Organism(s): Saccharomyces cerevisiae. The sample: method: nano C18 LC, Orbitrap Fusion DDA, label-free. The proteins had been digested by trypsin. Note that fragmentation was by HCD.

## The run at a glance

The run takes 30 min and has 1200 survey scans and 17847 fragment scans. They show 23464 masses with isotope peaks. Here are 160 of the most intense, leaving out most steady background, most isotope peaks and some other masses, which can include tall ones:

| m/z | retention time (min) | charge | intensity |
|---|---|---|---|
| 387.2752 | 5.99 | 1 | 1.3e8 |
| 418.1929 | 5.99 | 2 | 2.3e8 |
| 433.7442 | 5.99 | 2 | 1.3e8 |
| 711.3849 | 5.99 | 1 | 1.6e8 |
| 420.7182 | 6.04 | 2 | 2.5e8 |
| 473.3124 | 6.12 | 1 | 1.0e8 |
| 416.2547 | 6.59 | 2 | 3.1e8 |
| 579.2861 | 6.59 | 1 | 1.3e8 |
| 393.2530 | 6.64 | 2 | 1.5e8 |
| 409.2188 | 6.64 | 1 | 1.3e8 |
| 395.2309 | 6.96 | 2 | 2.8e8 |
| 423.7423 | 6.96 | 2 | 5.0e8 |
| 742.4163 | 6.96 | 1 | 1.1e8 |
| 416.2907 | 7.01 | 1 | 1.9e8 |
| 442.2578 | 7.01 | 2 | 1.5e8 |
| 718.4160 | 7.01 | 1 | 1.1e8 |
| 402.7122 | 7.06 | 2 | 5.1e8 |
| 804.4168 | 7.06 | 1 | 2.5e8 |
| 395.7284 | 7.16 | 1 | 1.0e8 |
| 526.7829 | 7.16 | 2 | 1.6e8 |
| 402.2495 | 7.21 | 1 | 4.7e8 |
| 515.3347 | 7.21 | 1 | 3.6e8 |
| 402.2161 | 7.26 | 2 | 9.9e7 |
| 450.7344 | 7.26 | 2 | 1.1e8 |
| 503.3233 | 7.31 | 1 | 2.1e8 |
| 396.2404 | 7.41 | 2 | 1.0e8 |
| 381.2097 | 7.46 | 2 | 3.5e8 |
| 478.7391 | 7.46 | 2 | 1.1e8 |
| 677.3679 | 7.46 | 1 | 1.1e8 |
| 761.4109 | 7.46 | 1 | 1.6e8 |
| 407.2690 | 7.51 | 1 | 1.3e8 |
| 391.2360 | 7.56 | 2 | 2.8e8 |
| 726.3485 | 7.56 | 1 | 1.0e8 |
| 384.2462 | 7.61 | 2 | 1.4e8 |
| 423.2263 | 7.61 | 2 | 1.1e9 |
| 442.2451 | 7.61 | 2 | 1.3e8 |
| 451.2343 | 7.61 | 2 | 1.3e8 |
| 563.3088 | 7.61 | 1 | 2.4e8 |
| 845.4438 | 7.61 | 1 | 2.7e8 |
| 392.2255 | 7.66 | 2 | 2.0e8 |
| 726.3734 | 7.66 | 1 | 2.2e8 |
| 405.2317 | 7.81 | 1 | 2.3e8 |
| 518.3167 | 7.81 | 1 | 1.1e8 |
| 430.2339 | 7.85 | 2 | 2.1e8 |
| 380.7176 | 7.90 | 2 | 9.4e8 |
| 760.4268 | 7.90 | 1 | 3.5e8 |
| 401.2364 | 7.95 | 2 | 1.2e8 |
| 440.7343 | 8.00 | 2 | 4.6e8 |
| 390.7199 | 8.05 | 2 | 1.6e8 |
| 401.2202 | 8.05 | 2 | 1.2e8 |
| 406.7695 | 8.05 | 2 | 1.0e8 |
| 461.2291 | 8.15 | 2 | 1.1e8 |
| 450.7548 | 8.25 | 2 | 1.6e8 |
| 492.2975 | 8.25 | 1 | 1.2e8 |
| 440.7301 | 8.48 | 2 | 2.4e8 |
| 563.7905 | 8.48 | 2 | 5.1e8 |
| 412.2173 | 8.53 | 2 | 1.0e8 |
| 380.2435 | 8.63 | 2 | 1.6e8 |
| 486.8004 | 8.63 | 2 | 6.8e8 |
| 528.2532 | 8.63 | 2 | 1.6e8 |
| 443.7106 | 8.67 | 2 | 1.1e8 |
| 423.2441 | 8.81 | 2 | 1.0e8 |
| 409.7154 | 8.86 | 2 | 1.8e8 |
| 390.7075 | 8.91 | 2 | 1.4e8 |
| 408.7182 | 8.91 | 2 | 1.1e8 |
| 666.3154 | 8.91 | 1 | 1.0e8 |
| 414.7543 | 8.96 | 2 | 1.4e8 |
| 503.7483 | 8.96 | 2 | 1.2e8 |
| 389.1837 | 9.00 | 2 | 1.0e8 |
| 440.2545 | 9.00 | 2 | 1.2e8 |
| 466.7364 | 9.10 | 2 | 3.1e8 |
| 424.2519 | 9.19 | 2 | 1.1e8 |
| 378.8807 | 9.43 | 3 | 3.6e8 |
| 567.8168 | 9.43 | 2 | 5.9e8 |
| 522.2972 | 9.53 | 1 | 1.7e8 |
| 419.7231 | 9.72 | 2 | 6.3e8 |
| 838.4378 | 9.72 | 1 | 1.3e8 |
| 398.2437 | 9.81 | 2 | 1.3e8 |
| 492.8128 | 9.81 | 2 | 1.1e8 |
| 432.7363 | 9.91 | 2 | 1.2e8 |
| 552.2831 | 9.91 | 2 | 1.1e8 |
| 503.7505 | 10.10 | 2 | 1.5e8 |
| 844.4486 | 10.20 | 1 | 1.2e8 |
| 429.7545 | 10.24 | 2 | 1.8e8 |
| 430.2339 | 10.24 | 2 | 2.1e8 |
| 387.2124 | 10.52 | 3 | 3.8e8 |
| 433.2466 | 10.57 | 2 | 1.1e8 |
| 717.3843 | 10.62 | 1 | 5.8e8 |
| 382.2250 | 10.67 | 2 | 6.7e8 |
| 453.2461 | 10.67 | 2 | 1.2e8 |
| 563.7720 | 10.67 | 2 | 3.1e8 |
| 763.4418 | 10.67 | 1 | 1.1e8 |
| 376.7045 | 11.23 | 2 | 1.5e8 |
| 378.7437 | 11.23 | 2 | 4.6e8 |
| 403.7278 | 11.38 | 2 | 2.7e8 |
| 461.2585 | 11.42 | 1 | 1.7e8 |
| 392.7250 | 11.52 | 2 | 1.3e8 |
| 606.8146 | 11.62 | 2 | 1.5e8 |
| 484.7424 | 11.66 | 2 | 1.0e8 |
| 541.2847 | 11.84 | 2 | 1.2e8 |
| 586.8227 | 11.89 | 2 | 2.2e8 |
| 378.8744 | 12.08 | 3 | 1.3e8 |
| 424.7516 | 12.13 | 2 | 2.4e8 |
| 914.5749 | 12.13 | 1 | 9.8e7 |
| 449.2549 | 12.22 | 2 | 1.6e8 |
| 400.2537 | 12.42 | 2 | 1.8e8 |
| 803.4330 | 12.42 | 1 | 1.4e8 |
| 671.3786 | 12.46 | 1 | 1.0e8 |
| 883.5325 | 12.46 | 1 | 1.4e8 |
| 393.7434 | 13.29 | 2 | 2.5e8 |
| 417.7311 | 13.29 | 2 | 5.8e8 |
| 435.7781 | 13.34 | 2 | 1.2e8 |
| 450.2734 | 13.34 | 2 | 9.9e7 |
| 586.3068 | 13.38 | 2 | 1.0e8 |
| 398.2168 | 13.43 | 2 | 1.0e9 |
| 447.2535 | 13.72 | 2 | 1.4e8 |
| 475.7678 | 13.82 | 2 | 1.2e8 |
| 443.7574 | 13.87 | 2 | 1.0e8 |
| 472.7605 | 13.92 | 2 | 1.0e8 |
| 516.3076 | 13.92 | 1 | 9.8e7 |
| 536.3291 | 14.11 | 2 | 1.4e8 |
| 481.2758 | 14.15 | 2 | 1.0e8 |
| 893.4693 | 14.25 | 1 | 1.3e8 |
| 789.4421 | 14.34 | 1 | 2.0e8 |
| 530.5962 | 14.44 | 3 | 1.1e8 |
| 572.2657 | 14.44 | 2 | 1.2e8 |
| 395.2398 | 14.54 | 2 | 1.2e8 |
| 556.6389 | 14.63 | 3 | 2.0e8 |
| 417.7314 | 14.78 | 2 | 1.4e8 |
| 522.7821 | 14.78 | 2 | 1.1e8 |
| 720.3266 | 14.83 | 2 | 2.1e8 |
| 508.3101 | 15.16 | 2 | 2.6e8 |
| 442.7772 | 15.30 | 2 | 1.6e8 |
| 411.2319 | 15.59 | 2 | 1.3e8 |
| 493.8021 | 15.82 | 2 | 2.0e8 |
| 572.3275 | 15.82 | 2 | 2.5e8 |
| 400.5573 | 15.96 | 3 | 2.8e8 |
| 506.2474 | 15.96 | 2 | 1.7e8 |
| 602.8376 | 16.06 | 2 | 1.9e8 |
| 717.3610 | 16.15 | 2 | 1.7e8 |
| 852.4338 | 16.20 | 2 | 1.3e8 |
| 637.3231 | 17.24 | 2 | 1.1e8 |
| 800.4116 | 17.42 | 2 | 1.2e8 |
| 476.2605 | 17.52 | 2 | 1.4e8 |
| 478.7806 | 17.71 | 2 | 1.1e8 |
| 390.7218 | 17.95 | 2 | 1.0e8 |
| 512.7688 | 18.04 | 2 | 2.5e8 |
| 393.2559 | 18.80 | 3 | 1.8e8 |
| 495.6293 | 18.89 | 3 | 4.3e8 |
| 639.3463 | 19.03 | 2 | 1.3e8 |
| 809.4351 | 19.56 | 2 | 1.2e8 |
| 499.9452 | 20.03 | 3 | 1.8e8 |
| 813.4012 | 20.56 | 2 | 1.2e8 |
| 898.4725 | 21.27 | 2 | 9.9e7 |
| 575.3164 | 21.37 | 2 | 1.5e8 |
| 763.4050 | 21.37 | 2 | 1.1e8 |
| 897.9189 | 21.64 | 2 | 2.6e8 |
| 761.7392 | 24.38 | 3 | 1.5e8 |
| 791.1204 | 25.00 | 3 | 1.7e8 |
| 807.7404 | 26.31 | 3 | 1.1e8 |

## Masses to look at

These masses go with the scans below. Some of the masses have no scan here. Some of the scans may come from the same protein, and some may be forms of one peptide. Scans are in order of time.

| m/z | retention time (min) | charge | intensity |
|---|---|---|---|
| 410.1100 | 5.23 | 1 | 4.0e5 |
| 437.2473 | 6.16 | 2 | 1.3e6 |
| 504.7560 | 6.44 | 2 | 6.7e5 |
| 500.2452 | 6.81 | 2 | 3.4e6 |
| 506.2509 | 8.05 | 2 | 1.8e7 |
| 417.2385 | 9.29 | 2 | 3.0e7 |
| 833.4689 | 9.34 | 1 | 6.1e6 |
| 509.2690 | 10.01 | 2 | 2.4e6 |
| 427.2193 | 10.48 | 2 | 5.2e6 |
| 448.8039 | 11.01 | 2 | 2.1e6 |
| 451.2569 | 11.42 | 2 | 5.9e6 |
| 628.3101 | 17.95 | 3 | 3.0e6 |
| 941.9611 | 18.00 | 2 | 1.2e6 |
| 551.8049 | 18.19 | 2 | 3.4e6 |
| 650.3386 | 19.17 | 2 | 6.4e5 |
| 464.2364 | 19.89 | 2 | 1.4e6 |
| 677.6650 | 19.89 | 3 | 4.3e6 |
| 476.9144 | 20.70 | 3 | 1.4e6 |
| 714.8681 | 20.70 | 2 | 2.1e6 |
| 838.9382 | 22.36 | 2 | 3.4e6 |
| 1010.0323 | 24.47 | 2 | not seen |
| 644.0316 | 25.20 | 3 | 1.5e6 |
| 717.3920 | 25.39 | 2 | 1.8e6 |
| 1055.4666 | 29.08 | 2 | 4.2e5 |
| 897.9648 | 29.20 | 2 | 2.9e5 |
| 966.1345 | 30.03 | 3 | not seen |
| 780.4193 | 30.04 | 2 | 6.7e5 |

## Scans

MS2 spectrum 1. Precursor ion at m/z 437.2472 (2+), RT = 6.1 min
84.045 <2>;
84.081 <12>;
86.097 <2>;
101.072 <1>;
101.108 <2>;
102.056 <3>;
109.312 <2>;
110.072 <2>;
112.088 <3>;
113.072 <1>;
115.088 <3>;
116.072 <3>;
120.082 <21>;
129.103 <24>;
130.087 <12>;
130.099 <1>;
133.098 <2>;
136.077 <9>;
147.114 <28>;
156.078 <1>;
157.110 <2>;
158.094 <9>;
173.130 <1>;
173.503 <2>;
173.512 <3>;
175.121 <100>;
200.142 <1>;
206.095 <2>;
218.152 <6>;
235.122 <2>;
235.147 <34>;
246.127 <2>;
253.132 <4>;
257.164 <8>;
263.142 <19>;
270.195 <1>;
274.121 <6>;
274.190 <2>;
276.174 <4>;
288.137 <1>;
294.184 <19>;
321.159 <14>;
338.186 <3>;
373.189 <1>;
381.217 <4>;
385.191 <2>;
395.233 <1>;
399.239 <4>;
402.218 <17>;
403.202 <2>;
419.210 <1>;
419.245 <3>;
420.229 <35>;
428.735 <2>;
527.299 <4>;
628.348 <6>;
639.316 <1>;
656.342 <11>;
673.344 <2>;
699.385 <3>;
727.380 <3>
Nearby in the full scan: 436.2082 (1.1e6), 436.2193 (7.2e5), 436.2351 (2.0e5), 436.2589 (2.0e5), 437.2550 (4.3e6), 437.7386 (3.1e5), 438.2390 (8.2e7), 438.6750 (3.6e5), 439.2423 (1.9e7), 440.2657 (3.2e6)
Identified fragments: -
Suggested sequence: no peptide assigned

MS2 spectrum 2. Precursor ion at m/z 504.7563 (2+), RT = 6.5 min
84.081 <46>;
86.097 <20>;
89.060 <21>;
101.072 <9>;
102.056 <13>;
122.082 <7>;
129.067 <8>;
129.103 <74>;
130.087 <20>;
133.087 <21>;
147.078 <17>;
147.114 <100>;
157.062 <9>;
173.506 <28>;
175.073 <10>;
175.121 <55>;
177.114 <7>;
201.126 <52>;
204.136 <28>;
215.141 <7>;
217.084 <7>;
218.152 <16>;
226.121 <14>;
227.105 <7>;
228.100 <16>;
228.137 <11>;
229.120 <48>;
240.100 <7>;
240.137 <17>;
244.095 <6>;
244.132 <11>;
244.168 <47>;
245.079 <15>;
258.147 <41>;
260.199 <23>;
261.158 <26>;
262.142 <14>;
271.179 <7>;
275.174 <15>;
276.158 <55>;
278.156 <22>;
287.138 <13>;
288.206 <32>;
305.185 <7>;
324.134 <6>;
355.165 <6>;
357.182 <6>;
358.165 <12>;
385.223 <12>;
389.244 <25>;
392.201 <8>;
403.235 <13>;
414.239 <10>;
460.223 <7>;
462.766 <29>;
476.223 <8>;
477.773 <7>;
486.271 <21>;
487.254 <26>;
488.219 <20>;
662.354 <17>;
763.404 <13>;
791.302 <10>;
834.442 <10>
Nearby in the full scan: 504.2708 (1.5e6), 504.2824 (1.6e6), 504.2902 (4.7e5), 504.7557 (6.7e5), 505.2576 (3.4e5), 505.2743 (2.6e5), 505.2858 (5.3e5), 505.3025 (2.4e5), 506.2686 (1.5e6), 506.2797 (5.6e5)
Identified fragments:
147.114,y1
204.136,y2
305.185,y3
662.354,y7
763.404,y8
834.442,y9
175.073,b2
129.103,y1-H2O
130.087,y1-NH3
157.062,b2-H2O
228.100,b3-H2O
147.078,a2
84.081,immonium K-NH3
101.072,immonium Q
Suggested sequence: SSATAQSATGK - confident
Protein: ER export of PMA1 protein 1 (EXP1, Q07541)

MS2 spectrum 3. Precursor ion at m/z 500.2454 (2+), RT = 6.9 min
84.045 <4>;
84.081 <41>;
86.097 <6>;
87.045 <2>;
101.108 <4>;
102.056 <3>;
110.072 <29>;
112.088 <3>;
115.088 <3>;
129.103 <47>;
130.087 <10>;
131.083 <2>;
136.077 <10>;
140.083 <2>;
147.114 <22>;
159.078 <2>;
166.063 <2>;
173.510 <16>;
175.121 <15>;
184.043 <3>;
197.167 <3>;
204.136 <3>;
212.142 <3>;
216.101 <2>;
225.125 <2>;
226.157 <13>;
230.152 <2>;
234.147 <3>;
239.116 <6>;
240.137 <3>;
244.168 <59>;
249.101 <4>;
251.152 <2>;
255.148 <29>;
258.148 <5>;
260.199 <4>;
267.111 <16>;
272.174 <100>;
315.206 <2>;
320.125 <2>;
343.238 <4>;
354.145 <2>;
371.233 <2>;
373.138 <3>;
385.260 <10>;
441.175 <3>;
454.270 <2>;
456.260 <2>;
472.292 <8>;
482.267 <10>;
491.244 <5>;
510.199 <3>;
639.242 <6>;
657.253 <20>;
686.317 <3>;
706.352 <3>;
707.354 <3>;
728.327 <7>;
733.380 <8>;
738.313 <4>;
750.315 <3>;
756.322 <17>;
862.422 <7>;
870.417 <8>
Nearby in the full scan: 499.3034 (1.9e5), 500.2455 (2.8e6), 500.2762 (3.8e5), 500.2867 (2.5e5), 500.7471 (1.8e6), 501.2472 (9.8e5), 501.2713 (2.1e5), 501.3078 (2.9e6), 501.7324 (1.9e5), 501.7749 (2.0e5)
Identified fragments:
147.114,y1
244.168,y2
343.238,y3
733.380,y7
862.422,y8
267.111,b2
354.145,b3
441.175,b4
657.253,b6
756.322,b7
129.103,y1-H2O
130.087,y1-NH3
226.157,y2-H2O
454.270,y4-H2O
249.101,b2-H2O
510.199,b5-H2O
639.242,b6-H2O
320.125,b6-H2O^2
738.313,b7-H2O
239.116,a2
728.327,a7
491.244,parent-H2O^2
84.045,immonium E-H2O
84.081,immonium K-NH3
101.108,immonium K
102.056,immonium E
110.072,immonium H
Suggested sequence: HESSSEVPK - confident
Protein: Threonine dehydratase, mitochondrial (ILV1, P00927)

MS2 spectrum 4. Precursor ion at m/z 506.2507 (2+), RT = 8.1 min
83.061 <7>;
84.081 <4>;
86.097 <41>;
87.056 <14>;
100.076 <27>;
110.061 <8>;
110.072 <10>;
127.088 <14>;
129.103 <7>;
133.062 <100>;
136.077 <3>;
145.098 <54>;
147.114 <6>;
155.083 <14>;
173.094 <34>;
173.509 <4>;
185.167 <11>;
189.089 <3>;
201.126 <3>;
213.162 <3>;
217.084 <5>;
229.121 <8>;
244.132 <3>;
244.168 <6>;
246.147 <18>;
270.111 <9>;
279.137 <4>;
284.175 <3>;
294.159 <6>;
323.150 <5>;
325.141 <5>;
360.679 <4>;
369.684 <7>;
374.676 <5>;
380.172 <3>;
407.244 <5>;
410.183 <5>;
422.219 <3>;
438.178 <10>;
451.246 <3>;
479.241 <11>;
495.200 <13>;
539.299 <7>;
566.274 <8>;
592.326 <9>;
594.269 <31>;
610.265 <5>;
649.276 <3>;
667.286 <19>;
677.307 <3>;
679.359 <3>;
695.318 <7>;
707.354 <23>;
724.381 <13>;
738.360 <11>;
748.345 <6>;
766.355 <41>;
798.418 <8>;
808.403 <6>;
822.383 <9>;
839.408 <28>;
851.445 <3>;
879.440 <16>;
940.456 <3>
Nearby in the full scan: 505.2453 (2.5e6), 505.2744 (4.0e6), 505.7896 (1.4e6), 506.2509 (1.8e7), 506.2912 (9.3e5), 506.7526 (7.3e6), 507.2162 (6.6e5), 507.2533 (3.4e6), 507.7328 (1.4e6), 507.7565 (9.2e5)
Identified fragments:
133.062,y1
246.147,y2
539.299,y5
724.381,y8
839.408,y9
940.456,y10
173.094,b2
610.265,b7
667.286,b8
766.355,b9
879.440,b10
229.121,y2-NH3
707.354,y8-NH3
822.383,y9-NH3
155.083,b2-H2O
270.111,b3-H2O
649.276,b8-H2O
325.141,b8-H2O^2
748.345,b9-H2O
374.676,b9-H2O^2
145.098,a2
738.360,a9
851.445,a10
185.167,internal VI-CO
189.089,internal TD-CO
213.162,internal VI
217.084,internal TD
294.159,internal HGV
323.150,internal GGAH
407.244,internal HGVI
86.097,immonium L/I
87.056,immonium N
110.072,immonium H
Suggested sequence: ATDGGAHGVIN - confident
Protein: Alcohol dehydrogenase 1 (ADH1, P00330)

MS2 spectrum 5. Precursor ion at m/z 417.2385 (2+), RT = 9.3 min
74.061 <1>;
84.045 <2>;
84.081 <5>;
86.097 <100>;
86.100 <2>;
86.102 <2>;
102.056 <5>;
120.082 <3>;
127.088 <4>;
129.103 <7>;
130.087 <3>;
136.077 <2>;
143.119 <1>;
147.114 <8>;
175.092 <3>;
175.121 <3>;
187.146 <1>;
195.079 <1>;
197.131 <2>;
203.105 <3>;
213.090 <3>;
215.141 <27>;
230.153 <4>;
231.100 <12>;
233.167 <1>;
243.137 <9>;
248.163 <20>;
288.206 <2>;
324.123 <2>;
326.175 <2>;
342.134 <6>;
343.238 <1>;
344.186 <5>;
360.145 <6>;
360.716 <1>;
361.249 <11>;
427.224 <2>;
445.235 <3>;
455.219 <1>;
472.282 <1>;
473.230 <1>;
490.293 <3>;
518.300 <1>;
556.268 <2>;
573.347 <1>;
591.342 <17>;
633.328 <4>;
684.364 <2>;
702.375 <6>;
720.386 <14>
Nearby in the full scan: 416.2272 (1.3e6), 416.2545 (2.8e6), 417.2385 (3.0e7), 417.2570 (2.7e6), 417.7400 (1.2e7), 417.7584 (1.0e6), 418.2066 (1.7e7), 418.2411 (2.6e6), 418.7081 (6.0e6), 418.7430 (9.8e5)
Identified fragments:
147.114,y1
248.163,y2
361.249,y3
490.293,y4
591.342,y5
720.386,y6
243.137,b2
344.186,b3
473.230,b4
129.103,y1-H2O
130.087,y1-NH3
230.153,y2-H2O
343.238,y3-H2O
472.282,y4-H2O
702.375,y6-H2O
326.175,b3-H2O
455.219,b4-H2O
215.141,a2
445.235,a4
203.105,internal ET-CO
213.090,internal ET-H2O
231.100,internal ET
342.134,internal ETE-H2O
360.145,internal ETE
74.061,immonium T
84.045,immonium E-H2O
84.081,immonium K-NH3
86.097,immonium L/I
102.056,immonium E
Suggested sequence: IETELTK - confident
Protein: Protein BMH1 (BMH1, P29311) (or a close relative)

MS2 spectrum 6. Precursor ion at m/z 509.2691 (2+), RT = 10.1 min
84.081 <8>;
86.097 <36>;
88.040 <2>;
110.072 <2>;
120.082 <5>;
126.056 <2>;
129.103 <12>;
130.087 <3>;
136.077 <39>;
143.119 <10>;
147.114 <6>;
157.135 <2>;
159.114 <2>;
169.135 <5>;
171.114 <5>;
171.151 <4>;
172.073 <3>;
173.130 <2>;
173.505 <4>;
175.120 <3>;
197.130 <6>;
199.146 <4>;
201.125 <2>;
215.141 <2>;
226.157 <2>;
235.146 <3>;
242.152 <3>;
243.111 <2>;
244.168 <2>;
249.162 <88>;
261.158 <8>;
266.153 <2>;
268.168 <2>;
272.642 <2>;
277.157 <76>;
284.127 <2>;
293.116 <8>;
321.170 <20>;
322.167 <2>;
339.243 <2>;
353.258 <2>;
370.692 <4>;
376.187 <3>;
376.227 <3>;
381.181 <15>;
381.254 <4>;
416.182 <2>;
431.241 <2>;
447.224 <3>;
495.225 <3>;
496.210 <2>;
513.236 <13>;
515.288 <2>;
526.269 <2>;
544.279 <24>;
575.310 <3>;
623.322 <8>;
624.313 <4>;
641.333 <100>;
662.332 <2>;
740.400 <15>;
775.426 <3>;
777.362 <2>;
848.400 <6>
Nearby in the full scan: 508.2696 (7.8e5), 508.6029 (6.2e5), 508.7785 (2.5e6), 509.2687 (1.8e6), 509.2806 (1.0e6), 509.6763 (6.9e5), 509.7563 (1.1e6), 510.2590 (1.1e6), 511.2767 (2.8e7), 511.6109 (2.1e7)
Identified fragments:
147.114,y1
575.310,y5
775.426,y7
172.073,b2
243.111,b3
129.103,y1-H2O
130.087,y1-NH3
201.125,y2-NH3
84.081,immonium K-NH3
86.097,immonium L/I
Suggested sequence: NGASIEEVAK - fairly confident
Protein: Glycogen phosphorylase (GPH1, P06738)
Looks chimeric with: LYVPPADNK/2 at m/z 508.78, with y2 261.158, b2 277.157, y3 376.187, b3 376.227, y4 447.224, y5 544.279, y6 641.333, y7 740.400

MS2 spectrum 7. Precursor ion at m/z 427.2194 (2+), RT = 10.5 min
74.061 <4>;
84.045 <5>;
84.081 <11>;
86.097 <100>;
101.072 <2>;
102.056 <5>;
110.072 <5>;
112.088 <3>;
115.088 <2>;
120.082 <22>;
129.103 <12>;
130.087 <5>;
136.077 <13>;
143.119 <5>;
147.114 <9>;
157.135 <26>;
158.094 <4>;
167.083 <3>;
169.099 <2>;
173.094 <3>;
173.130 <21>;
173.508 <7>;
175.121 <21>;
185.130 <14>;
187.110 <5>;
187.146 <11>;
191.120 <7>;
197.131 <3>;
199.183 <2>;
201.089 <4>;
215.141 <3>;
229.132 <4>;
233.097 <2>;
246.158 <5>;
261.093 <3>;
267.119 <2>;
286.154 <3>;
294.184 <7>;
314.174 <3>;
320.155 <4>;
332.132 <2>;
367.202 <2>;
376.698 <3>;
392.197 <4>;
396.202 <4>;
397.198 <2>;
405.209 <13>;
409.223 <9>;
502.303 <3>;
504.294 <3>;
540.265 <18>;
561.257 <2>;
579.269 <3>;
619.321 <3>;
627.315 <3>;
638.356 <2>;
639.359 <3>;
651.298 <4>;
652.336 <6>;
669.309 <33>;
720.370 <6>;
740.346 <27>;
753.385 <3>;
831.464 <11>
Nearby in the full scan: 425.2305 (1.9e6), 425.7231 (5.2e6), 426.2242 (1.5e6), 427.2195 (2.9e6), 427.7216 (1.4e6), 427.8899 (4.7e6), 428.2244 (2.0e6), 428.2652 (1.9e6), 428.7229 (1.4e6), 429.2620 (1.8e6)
Identified fragments:
175.121,y1
246.158,y2
409.223,y3
540.265,y4
669.309,y5
740.346,y6
185.130,b2
314.174,b3
158.094,y1-NH3
229.132,y2-NH3
392.197,y3-NH3
651.298,y5-H2O
157.135,a2
173.094,internal AE-CO
201.089,internal AE
233.097,internal EM-CO
261.093,internal EM
332.132,internal AEM
84.045,immonium E-H2O
86.097,immonium L/I
102.056,immonium E
112.088,immonium R-NH3
136.077,immonium Y
Suggested sequence: LAEMYAR - confident
Protein: GTP cyclohydrolase 1 (FOL2, P51601)

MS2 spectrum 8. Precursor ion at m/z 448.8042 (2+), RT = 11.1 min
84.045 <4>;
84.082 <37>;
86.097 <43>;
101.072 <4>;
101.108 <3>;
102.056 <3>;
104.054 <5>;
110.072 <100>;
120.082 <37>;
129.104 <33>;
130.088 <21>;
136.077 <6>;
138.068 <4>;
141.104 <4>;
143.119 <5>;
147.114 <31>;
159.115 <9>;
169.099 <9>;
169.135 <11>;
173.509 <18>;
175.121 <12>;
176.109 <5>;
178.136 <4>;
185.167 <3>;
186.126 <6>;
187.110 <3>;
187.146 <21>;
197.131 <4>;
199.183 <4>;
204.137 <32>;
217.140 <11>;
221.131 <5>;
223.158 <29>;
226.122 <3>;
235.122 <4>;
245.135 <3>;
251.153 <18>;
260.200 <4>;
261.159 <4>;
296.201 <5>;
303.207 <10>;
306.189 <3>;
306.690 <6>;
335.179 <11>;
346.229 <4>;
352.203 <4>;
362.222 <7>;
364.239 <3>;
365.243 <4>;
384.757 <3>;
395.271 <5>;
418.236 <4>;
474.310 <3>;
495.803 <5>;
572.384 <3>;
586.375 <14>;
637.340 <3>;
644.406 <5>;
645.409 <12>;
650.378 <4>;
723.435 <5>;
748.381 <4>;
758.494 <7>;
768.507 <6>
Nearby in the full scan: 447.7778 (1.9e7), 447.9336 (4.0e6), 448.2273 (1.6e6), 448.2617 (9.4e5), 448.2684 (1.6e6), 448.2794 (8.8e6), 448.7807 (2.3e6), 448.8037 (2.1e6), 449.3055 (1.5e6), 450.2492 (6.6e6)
Identified fragments:
147.114,y1
261.159,y2
572.384,y5
768.507,y7
384.757,y7^2
129.104,y1-H2O
130.088,y1-NH3
204.137,b4-NH3^2
101.108,a1
296.201,internal PVV
395.271,internal PVVV
84.082,immonium K-NH3
86.097,immonium L/I
Suggested sequence: KPVVVINK - fairly confident
Protein: Elongation factor 2 (EFT1, P32324)

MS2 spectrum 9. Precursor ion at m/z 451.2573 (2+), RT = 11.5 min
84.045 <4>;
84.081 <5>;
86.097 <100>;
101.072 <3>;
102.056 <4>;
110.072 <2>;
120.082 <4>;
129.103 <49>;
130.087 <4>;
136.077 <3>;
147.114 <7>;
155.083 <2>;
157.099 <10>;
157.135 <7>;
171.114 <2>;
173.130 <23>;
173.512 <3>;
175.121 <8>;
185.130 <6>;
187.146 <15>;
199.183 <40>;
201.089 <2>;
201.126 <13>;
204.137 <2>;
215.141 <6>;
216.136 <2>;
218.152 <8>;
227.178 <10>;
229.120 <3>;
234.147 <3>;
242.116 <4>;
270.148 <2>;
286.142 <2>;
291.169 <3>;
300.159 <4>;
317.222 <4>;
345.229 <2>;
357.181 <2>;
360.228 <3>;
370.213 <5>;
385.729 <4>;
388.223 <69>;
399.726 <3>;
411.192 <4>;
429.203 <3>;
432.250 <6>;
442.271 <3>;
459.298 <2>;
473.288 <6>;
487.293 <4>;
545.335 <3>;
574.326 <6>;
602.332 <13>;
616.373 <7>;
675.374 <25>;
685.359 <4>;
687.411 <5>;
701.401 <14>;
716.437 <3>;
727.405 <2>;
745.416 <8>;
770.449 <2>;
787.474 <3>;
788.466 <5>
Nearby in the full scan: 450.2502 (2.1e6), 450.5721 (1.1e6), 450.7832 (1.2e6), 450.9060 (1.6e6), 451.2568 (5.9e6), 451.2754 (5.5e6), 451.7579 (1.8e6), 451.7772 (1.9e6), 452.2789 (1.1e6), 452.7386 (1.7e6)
Identified fragments:
147.114,y1
218.152,y2
317.222,y3
432.250,y4
545.335,y5
616.373,y6
745.416,y7
157.099,b2
286.142,b3
357.181,b4
130.087,y1-NH3
201.126,y2-NH3
727.405,y7-H2O
129.103,a2
300.159,internal VEA
429.203,internal EAID
84.045,immonium E-H2O
84.081,immonium K-NH3
86.097,immonium L/I
102.056,immonium E
Suggested sequence: GVEAIDVAK - confident
Protein: Glycine dehydrogenase (decarboxylating), mitochondrial (GCV2, P49095)

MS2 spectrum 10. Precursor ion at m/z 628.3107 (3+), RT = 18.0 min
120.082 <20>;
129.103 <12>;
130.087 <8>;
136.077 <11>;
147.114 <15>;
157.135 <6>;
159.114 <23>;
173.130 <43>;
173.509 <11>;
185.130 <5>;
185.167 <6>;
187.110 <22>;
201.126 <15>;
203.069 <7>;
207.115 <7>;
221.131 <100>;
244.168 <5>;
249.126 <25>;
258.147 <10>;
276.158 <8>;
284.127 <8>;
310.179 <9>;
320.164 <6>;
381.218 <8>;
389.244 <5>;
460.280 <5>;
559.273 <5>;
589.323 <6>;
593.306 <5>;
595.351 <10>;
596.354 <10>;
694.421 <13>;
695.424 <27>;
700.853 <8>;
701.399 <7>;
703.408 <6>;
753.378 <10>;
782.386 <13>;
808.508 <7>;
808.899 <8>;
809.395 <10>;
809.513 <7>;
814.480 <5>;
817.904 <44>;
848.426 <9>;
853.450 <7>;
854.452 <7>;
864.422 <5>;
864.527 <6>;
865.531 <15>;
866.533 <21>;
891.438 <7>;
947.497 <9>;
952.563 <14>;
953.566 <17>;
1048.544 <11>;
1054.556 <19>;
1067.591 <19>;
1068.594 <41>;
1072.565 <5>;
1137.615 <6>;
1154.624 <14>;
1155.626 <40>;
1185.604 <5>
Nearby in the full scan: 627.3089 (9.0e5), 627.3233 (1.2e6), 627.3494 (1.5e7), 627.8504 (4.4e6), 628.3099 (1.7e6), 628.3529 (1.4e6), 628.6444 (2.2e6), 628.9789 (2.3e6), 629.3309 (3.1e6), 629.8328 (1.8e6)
Identified fragments:
147.114,y1
276.158,y2
389.244,y3
460.280,y4
589.323,y5
848.426,y7
947.497,y8
1048.544,y9
1185.604,y10
593.306,y10^2
700.853,y12^2
782.386,y13^2
817.904,y14^2
891.438,y15^2
249.126,b2
320.164,b3
129.103,y1-H2O
130.087,y1-NH3
258.147,y2-H2O
808.899,y14-H2O^2
809.395,y14-NH3^2
221.131,a2
120.082,immonium F
136.077,immonium Y
Suggested sequence: TFAYTNHTVMQEALEK - confident
Protein: Glycogen phosphorylase (GPH1, P06738)

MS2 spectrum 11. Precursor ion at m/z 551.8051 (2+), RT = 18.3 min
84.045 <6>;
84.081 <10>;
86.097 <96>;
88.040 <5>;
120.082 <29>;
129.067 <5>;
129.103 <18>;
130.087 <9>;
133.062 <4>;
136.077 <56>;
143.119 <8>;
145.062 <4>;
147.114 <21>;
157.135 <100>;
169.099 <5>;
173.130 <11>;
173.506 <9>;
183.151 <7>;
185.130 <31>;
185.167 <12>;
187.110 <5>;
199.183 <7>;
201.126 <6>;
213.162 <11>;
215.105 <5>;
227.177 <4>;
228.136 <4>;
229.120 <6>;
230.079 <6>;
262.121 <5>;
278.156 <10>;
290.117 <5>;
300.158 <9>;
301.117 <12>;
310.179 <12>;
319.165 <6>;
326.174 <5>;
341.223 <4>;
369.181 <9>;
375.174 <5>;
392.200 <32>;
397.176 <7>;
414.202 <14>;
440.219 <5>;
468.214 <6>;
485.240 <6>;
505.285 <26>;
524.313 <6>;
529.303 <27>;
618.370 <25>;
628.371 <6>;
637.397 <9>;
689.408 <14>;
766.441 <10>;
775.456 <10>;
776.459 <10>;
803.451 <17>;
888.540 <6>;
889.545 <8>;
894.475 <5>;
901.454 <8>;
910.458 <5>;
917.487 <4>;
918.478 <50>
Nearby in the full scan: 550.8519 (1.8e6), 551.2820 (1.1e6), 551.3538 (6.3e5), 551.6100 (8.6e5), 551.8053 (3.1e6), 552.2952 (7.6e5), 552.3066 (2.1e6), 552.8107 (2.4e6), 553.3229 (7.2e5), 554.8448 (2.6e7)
Identified fragments:
147.114,y1
278.156,y2
392.200,y3
505.285,y4
618.370,y5
689.408,y6
803.451,y7
918.478,y8
185.130,b2
300.158,b3
414.202,b4
485.240,b5
129.103,y1-H2O
130.087,y1-NH3
375.174,y3-NH3
901.454,y8-NH3
397.176,b4-NH3
468.214,b5-NH3
157.135,a2
199.183,internal LI-CO
201.126,internal LD-CO
227.177,internal LI
228.136,internal IN
229.120,internal LD
230.079,internal DN
301.117,internal DNA
341.223,internal LIN
84.081,immonium K-NH3
86.097,immonium L/I
88.040,immonium D
Suggested sequence: ALDNALINMK - confident
Protein: Glycogen phosphorylase (GPH1, P06738)

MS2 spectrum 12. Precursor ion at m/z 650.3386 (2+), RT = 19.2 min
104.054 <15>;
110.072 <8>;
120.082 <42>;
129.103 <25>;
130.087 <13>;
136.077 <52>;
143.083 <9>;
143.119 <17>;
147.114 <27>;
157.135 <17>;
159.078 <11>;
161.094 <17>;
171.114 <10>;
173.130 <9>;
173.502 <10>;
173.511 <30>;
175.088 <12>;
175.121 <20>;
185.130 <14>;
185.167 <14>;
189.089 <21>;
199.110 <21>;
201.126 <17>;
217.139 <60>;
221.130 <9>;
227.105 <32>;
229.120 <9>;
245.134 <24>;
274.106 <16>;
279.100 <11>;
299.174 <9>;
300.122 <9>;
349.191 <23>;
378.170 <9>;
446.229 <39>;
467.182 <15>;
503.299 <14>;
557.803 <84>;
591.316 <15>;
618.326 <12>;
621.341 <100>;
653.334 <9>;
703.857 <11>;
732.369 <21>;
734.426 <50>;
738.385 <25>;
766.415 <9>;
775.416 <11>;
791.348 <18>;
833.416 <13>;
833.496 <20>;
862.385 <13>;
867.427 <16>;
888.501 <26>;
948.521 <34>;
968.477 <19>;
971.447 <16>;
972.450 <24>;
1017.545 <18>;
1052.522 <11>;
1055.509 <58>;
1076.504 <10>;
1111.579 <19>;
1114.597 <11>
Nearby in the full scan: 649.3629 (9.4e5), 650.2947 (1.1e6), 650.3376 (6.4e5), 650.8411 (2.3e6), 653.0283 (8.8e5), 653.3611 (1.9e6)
Identified fragments:
175.121,y1
621.341,y5
734.426,y6
833.496,y7
948.521,y8
1111.579,y9
189.089,b2
467.182,b4
161.094,a2
378.170,internal YDV
136.077,immonium Y
Suggested sequence: TSYDVLPVSYR - confident
Protein: 5'-AMP-activated protein kinase subunit gamma (SNF4, P12904)

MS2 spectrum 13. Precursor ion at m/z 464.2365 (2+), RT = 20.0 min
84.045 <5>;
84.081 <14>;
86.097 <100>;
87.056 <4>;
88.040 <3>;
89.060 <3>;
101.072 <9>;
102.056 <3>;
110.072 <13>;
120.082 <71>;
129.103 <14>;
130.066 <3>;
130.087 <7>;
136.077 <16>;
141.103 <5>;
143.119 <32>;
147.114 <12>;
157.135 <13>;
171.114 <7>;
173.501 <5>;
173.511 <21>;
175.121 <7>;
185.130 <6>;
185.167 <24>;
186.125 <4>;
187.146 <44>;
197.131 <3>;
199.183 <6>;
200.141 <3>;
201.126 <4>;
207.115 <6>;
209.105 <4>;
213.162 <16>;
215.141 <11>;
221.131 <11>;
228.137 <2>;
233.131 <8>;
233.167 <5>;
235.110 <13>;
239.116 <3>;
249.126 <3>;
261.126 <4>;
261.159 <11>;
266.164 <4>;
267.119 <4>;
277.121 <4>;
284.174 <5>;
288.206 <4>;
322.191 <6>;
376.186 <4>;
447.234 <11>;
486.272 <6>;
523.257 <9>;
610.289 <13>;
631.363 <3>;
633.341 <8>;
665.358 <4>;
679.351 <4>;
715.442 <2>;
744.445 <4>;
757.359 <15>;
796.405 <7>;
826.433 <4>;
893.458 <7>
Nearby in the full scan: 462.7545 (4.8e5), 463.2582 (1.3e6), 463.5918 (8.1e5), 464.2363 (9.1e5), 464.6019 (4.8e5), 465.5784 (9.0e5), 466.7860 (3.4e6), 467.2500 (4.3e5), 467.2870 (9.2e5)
Identified fragments:
147.114,y1
261.159,y3
376.186,y4
523.257,y5
610.289,y6
757.359,y7
171.114,b2
129.103,y1-H2O
130.087,y1-NH3
186.125,y2-H2O
143.119,a2
207.115,internal FS-CO
235.110,internal FS
84.081,immonium K-NH3
86.097,immonium L/I
88.040,immonium D
120.082,immonium F
Suggested sequence: GLFSFDGGK - confident
Protein: Cytochrome c oxidase assembly factor 6 (COA6, Q3E846)
Looks chimeric with: TLVIAPYFTTHK/3 at m/z 464.27, with b2 215.141, y2 284.174, y4 486.272, y5 633.341, y6 796.405, y7 893.458

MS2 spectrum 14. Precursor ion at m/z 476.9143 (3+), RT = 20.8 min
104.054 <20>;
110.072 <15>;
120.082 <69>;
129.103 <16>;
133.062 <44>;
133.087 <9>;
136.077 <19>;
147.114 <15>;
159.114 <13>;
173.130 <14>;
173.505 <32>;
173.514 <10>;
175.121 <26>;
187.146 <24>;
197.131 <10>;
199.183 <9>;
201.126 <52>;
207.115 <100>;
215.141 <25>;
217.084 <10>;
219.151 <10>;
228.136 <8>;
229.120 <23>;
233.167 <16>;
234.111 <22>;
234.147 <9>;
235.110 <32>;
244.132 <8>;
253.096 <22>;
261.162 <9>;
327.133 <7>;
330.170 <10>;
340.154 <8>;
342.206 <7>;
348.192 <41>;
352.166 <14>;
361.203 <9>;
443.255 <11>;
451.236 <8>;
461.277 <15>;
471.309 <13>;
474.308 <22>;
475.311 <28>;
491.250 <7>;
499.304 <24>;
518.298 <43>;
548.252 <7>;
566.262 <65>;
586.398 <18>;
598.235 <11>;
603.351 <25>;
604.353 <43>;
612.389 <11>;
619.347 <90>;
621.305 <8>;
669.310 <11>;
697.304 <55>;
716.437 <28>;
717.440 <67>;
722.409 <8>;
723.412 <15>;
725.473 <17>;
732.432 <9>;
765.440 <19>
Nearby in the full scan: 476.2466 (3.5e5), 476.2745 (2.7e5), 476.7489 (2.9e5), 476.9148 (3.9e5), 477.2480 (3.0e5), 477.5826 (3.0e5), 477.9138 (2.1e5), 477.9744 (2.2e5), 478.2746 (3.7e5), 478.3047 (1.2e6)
Identified fragments:
147.114,y1
234.147,y2
348.192,y4
461.277,y5
518.298,y6
619.347,y7
732.432,y8
253.096,b2
352.166,b3
451.236,b4
566.262,b5
697.304,b6
129.103,y1-H2O
548.252,b5-H2O
340.154,b6-H2O^2
669.310,a6
228.136,internal GIG
104.054,immonium M
110.072,immonium H
Suggested sequence: HDVVDMITGIGGSK - confident
Protein: Glycine dehydrogenase (decarboxylating), mitochondrial (GCV2, P49095)

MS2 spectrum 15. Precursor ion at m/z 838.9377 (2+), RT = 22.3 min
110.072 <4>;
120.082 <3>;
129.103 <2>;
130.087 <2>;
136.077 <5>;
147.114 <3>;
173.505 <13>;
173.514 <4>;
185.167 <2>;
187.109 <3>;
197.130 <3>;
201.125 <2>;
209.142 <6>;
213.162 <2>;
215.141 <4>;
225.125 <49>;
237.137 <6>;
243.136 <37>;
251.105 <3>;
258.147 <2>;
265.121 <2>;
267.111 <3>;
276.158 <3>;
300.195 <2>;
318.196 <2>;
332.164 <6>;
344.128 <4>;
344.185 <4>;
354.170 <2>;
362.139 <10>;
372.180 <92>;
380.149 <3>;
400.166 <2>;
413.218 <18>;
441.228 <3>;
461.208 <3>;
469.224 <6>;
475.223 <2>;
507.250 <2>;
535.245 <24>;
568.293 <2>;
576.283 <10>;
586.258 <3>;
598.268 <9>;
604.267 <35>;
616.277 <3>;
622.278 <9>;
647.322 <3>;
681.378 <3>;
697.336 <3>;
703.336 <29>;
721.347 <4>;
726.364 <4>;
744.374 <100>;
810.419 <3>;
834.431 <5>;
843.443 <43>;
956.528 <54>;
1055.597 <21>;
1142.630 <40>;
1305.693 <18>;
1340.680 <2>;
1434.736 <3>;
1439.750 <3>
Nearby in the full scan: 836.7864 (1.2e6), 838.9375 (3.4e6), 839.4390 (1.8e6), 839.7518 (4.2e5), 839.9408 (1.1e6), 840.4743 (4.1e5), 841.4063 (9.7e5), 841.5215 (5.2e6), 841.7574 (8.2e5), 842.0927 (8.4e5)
Identified fragments:
147.114,y1
276.158,y2
413.218,y3
576.283,y4
647.322,y5
744.374,y6
843.443,y7
956.528,y8
1055.597,y9
1142.630,y10
1305.693,y11
1434.736,y12
243.136,b2
372.180,b3
535.245,b4
622.278,b5
721.347,b6
834.431,b7
129.103,y1-H2O
130.087,y1-NH3
258.147,y2-H2O
726.364,y6-H2O
225.125,b2-H2O
354.170,b3-H2O
604.267,b5-H2O
703.336,b6-H2O
215.141,a2
344.185,a3
507.250,a4
185.167,internal VI-CO
187.109,internal SV
197.130,internal VP
213.162,internal VI
251.105,internal YS
267.111,internal HE
300.195,internal SVI
332.164,internal PAY
362.139,internal EYS-H2O
380.149,internal EYS
469.224,internal PAYH
598.268,internal PAYHE
110.072,immonium H
136.077,immonium Y
Suggested sequence: (ac)-SIEYSVIVPAYHEK - confident
Protein: Dolichol-phosphate mannosyltransferase (DPM1, P14020)

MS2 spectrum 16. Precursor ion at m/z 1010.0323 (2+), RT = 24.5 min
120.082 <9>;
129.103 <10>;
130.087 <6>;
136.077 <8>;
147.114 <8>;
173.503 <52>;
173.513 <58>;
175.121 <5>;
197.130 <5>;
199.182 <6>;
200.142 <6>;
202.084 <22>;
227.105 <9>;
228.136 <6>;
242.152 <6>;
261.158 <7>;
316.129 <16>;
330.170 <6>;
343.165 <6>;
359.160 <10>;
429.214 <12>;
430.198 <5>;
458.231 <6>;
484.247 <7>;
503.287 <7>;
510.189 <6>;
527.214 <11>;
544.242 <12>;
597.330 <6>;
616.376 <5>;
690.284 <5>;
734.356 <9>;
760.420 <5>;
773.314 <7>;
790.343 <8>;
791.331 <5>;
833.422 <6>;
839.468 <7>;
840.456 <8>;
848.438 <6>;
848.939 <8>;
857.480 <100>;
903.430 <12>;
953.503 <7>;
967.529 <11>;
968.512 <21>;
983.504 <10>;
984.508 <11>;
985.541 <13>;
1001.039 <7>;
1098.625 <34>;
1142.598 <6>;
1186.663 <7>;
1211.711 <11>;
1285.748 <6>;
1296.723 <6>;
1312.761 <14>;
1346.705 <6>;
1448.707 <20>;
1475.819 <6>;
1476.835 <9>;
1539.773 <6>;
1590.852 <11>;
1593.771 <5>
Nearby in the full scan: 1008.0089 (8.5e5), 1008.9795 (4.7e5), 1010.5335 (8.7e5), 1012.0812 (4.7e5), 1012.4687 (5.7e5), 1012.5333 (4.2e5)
Identified fragments:
147.114,y1
261.158,y2
503.287,y4
616.376,y5
760.420,y7
857.480,y8
985.541,y9
1098.625,y10
1211.711,y11
1312.761,y12
1475.819,y13
1590.852,y14
202.084,b2
316.129,b3
429.214,b4
544.242,b5
129.103,y1-H2O
130.087,y1-NH3
839.468,y8-H2O
840.456,y8-NH3
967.529,y9-H2O
968.512,y9-NH3
527.214,b5-NH3
690.284,b6-NH3
790.343,b7-H2O
791.331,b7-NH3
903.430,b8-H2O
200.142,internal NL-CO
228.136,internal NL
242.152,internal LQ
330.170,internal SLE
343.165,internal NLD
430.198,internal SNLD
484.247,internal PGSLE
597.330,internal PGSLEL
136.077,immonium Y
Suggested sequence: NSNLDYTILQPGSLELNK - confident
Protein: UPF0659 protein YMR090W (YMR090W, Q04304)

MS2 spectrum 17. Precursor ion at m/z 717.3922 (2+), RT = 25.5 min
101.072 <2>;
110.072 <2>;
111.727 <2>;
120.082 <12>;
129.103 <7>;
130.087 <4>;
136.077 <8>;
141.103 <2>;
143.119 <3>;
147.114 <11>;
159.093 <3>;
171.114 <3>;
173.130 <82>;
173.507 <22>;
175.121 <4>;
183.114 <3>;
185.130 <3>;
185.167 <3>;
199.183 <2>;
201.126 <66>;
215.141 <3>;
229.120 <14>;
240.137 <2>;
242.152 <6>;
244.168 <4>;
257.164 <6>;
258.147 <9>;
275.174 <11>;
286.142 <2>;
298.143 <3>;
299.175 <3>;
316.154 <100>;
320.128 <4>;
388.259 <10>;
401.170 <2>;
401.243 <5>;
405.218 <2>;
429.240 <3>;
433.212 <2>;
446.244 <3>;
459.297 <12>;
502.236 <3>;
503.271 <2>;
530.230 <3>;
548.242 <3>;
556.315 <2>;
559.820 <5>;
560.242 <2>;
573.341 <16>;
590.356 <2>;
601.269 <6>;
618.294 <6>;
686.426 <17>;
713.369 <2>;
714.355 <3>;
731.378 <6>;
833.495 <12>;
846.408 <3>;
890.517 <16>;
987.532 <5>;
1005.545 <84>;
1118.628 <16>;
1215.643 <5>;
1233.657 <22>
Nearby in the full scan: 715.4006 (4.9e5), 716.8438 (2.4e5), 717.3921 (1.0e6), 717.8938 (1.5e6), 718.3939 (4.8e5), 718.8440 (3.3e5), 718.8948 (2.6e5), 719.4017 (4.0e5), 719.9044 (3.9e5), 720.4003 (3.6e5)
Identified fragments:
147.114,y1
275.174,y2
388.259,y3
890.517,y7
1005.545,y8
503.271,y8^2
1118.628,y9
559.820,y9^2
316.154,b3
429.240,b4
129.103,y1-H2O
130.087,y1-NH3
257.164,y2-H2O
258.147,y2-NH3
987.532,y8-H2O
298.143,b3-H2O
401.243,a4
201.126,internal LD-CO
215.141,internal TL
229.120,internal LD
242.152,internal IQ
101.072,immonium Q
Suggested sequence: VDTLDC(cam)KTLIQK - tentative; alternatively VTDDLC(cam)KTLIQK - doubtful

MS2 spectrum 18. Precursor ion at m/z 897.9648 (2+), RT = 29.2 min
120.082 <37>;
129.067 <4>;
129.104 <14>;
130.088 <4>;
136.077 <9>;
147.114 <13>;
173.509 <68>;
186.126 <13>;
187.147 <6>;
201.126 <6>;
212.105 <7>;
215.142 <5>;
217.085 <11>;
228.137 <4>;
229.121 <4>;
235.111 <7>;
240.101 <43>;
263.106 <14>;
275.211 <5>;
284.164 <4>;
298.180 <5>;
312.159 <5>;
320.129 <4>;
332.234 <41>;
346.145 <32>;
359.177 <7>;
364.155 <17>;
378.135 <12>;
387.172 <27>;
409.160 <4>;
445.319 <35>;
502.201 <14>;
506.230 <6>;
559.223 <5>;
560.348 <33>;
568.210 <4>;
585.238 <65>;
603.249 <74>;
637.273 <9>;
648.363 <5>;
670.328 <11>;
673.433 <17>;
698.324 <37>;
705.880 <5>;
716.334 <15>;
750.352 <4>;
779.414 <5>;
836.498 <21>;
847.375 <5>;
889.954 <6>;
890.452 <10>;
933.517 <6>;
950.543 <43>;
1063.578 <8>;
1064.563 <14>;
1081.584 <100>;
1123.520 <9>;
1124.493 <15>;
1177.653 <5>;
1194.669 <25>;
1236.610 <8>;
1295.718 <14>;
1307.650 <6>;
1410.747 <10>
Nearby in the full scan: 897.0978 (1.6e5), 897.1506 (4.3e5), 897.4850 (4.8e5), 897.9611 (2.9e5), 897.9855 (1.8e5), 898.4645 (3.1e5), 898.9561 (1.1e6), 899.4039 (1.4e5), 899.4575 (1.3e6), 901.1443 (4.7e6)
Identified fragments: -
Suggested sequence: none found

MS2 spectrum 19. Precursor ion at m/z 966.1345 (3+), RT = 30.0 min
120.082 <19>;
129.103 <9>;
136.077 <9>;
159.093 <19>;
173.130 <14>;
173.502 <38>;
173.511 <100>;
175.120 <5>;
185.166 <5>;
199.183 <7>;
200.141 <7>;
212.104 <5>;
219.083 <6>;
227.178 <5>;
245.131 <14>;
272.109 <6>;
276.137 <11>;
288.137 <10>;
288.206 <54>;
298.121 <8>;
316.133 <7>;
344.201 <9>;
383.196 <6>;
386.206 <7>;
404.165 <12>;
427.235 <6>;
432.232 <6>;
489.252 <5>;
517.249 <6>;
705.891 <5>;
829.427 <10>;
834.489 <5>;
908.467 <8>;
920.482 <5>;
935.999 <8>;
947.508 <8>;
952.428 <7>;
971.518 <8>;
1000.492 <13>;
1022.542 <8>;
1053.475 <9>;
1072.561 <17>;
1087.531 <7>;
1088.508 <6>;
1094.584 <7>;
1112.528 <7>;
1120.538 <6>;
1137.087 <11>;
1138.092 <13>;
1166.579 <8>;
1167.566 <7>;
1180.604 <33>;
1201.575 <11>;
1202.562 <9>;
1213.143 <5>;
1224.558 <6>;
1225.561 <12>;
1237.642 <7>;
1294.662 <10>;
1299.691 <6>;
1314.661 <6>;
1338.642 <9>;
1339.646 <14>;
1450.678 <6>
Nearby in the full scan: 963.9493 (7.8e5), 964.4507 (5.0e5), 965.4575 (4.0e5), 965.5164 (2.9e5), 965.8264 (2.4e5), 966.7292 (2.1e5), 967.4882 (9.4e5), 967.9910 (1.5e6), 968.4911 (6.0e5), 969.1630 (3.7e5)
Identified fragments:
175.120,y1
829.427,y6
1000.492,y8
1087.531,y9
1201.575,y10
1314.661,y11
1053.475,y17^2
227.178,b2
199.183,a2
136.077,immonium Y
159.093,immonium W
Suggested sequence: IIDGYQVETPDYWLNSGNPWEIER via the M+2 peak - fairly confident
Protein: Glycogen phosphorylase (GPH1, P06738)

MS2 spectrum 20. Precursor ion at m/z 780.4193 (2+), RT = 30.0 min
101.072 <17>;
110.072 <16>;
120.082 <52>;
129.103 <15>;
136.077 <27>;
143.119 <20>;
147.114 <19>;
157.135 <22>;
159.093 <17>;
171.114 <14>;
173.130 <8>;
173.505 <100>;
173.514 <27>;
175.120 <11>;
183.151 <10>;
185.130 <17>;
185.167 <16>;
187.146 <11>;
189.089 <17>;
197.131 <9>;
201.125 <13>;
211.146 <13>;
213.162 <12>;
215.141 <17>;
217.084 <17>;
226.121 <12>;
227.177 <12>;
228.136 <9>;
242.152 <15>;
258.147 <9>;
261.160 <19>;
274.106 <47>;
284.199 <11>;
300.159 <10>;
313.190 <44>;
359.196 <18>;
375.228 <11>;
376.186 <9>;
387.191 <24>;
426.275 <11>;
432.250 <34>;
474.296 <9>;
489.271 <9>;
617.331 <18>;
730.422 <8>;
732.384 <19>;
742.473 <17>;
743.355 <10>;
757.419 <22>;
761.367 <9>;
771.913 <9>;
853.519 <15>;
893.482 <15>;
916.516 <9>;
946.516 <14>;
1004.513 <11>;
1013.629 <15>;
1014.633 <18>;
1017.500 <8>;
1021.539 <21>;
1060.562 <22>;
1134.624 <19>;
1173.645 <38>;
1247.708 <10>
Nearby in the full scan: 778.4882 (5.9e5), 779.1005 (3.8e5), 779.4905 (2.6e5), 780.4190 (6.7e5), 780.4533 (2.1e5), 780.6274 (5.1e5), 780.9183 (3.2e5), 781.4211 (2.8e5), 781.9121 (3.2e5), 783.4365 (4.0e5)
Identified fragments:
147.114,y1
375.228,y3
474.296,y4
732.384,y6
946.516,y8
1060.562,y9
1173.645,y10
217.084,b2
274.106,b3
387.191,b4
129.103,y1-H2O
258.147,y2-H2O
189.089,a2
359.196,a4
284.199,internal GIL
300.159,internal EGI
Suggested sequence: SEGILNTIEEVVEK - confident
Protein: Serine palmitoyltransferase-regulating protein TSC3 (TSC3, Q3E790)

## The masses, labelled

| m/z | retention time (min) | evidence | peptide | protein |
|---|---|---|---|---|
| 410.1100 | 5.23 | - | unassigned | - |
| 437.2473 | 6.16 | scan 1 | unassigned | - |
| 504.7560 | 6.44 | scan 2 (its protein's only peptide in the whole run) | SSATAQSATGK | EXP1 (rests on one peptide) |
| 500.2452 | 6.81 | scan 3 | HESSSEVPK | ILV1 |
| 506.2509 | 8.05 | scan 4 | ATDGGAHGVIN | ADH1 |
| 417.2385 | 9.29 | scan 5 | IETELTK | BMH1 (or a close relative) |
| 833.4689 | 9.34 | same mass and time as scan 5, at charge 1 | IETELTK | BMH1 (or a close relative) |
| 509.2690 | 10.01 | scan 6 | NGASIEEVAK | GPH1 |
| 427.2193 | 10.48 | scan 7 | LAEMYAR | FOL2 |
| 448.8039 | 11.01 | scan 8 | KPVVVINK | EFT1 |
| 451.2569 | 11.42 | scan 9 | GVEAIDVAK | GCV2 |
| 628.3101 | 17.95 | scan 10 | TFAYTNHTVMQEALEK | GPH1 |
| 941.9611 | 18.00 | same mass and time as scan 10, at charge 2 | TFAYTNHTVMQEALEK | GPH1 |
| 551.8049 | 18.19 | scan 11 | ALDNALINMK | GPH1 |
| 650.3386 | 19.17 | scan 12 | TSYDVLPVSYR | SNF4 |
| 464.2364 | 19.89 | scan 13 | GLFSFDGGK | COA6 |
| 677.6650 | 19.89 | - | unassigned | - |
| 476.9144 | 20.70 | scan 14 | HDVVDMITGIGGSK | GCV2 |
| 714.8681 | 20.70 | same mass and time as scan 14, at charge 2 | HDVVDMITGIGGSK | GCV2 |
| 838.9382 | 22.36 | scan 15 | (ac)-SIEYSVIVPAYHEK | DPM1 |
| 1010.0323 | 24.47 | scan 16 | NSNLDYTILQPGSLELNK | YMR090W |
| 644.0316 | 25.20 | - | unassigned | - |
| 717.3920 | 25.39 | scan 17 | VDTLDC(cam)KTLIQK (uncertain) | - |
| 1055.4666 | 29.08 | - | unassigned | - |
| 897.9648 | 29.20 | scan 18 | unassigned | - |
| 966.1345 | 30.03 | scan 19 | IIDGYQVETPDYWLNSGNPWEIER via the M+2 peak | GPH1 |
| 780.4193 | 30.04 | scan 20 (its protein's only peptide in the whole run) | SEGILNTIEEVVEK | TSC3 (rests on one peptide) |

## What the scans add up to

- Scans 6, 10, 11 and 19: 4 peptides of Glycogen phosphorylase (GPH1, P06738). These scans cover residues 134-143, 223-246, 422-437 and 658-667 of its 902 residues.
- Scans 9 and 14: 2 peptides of Glycine dehydrogenase (decarboxylating), mitochondrial (GCV2, P49095). These scans cover residues 802-815 and 897-905 of its 1034 residues.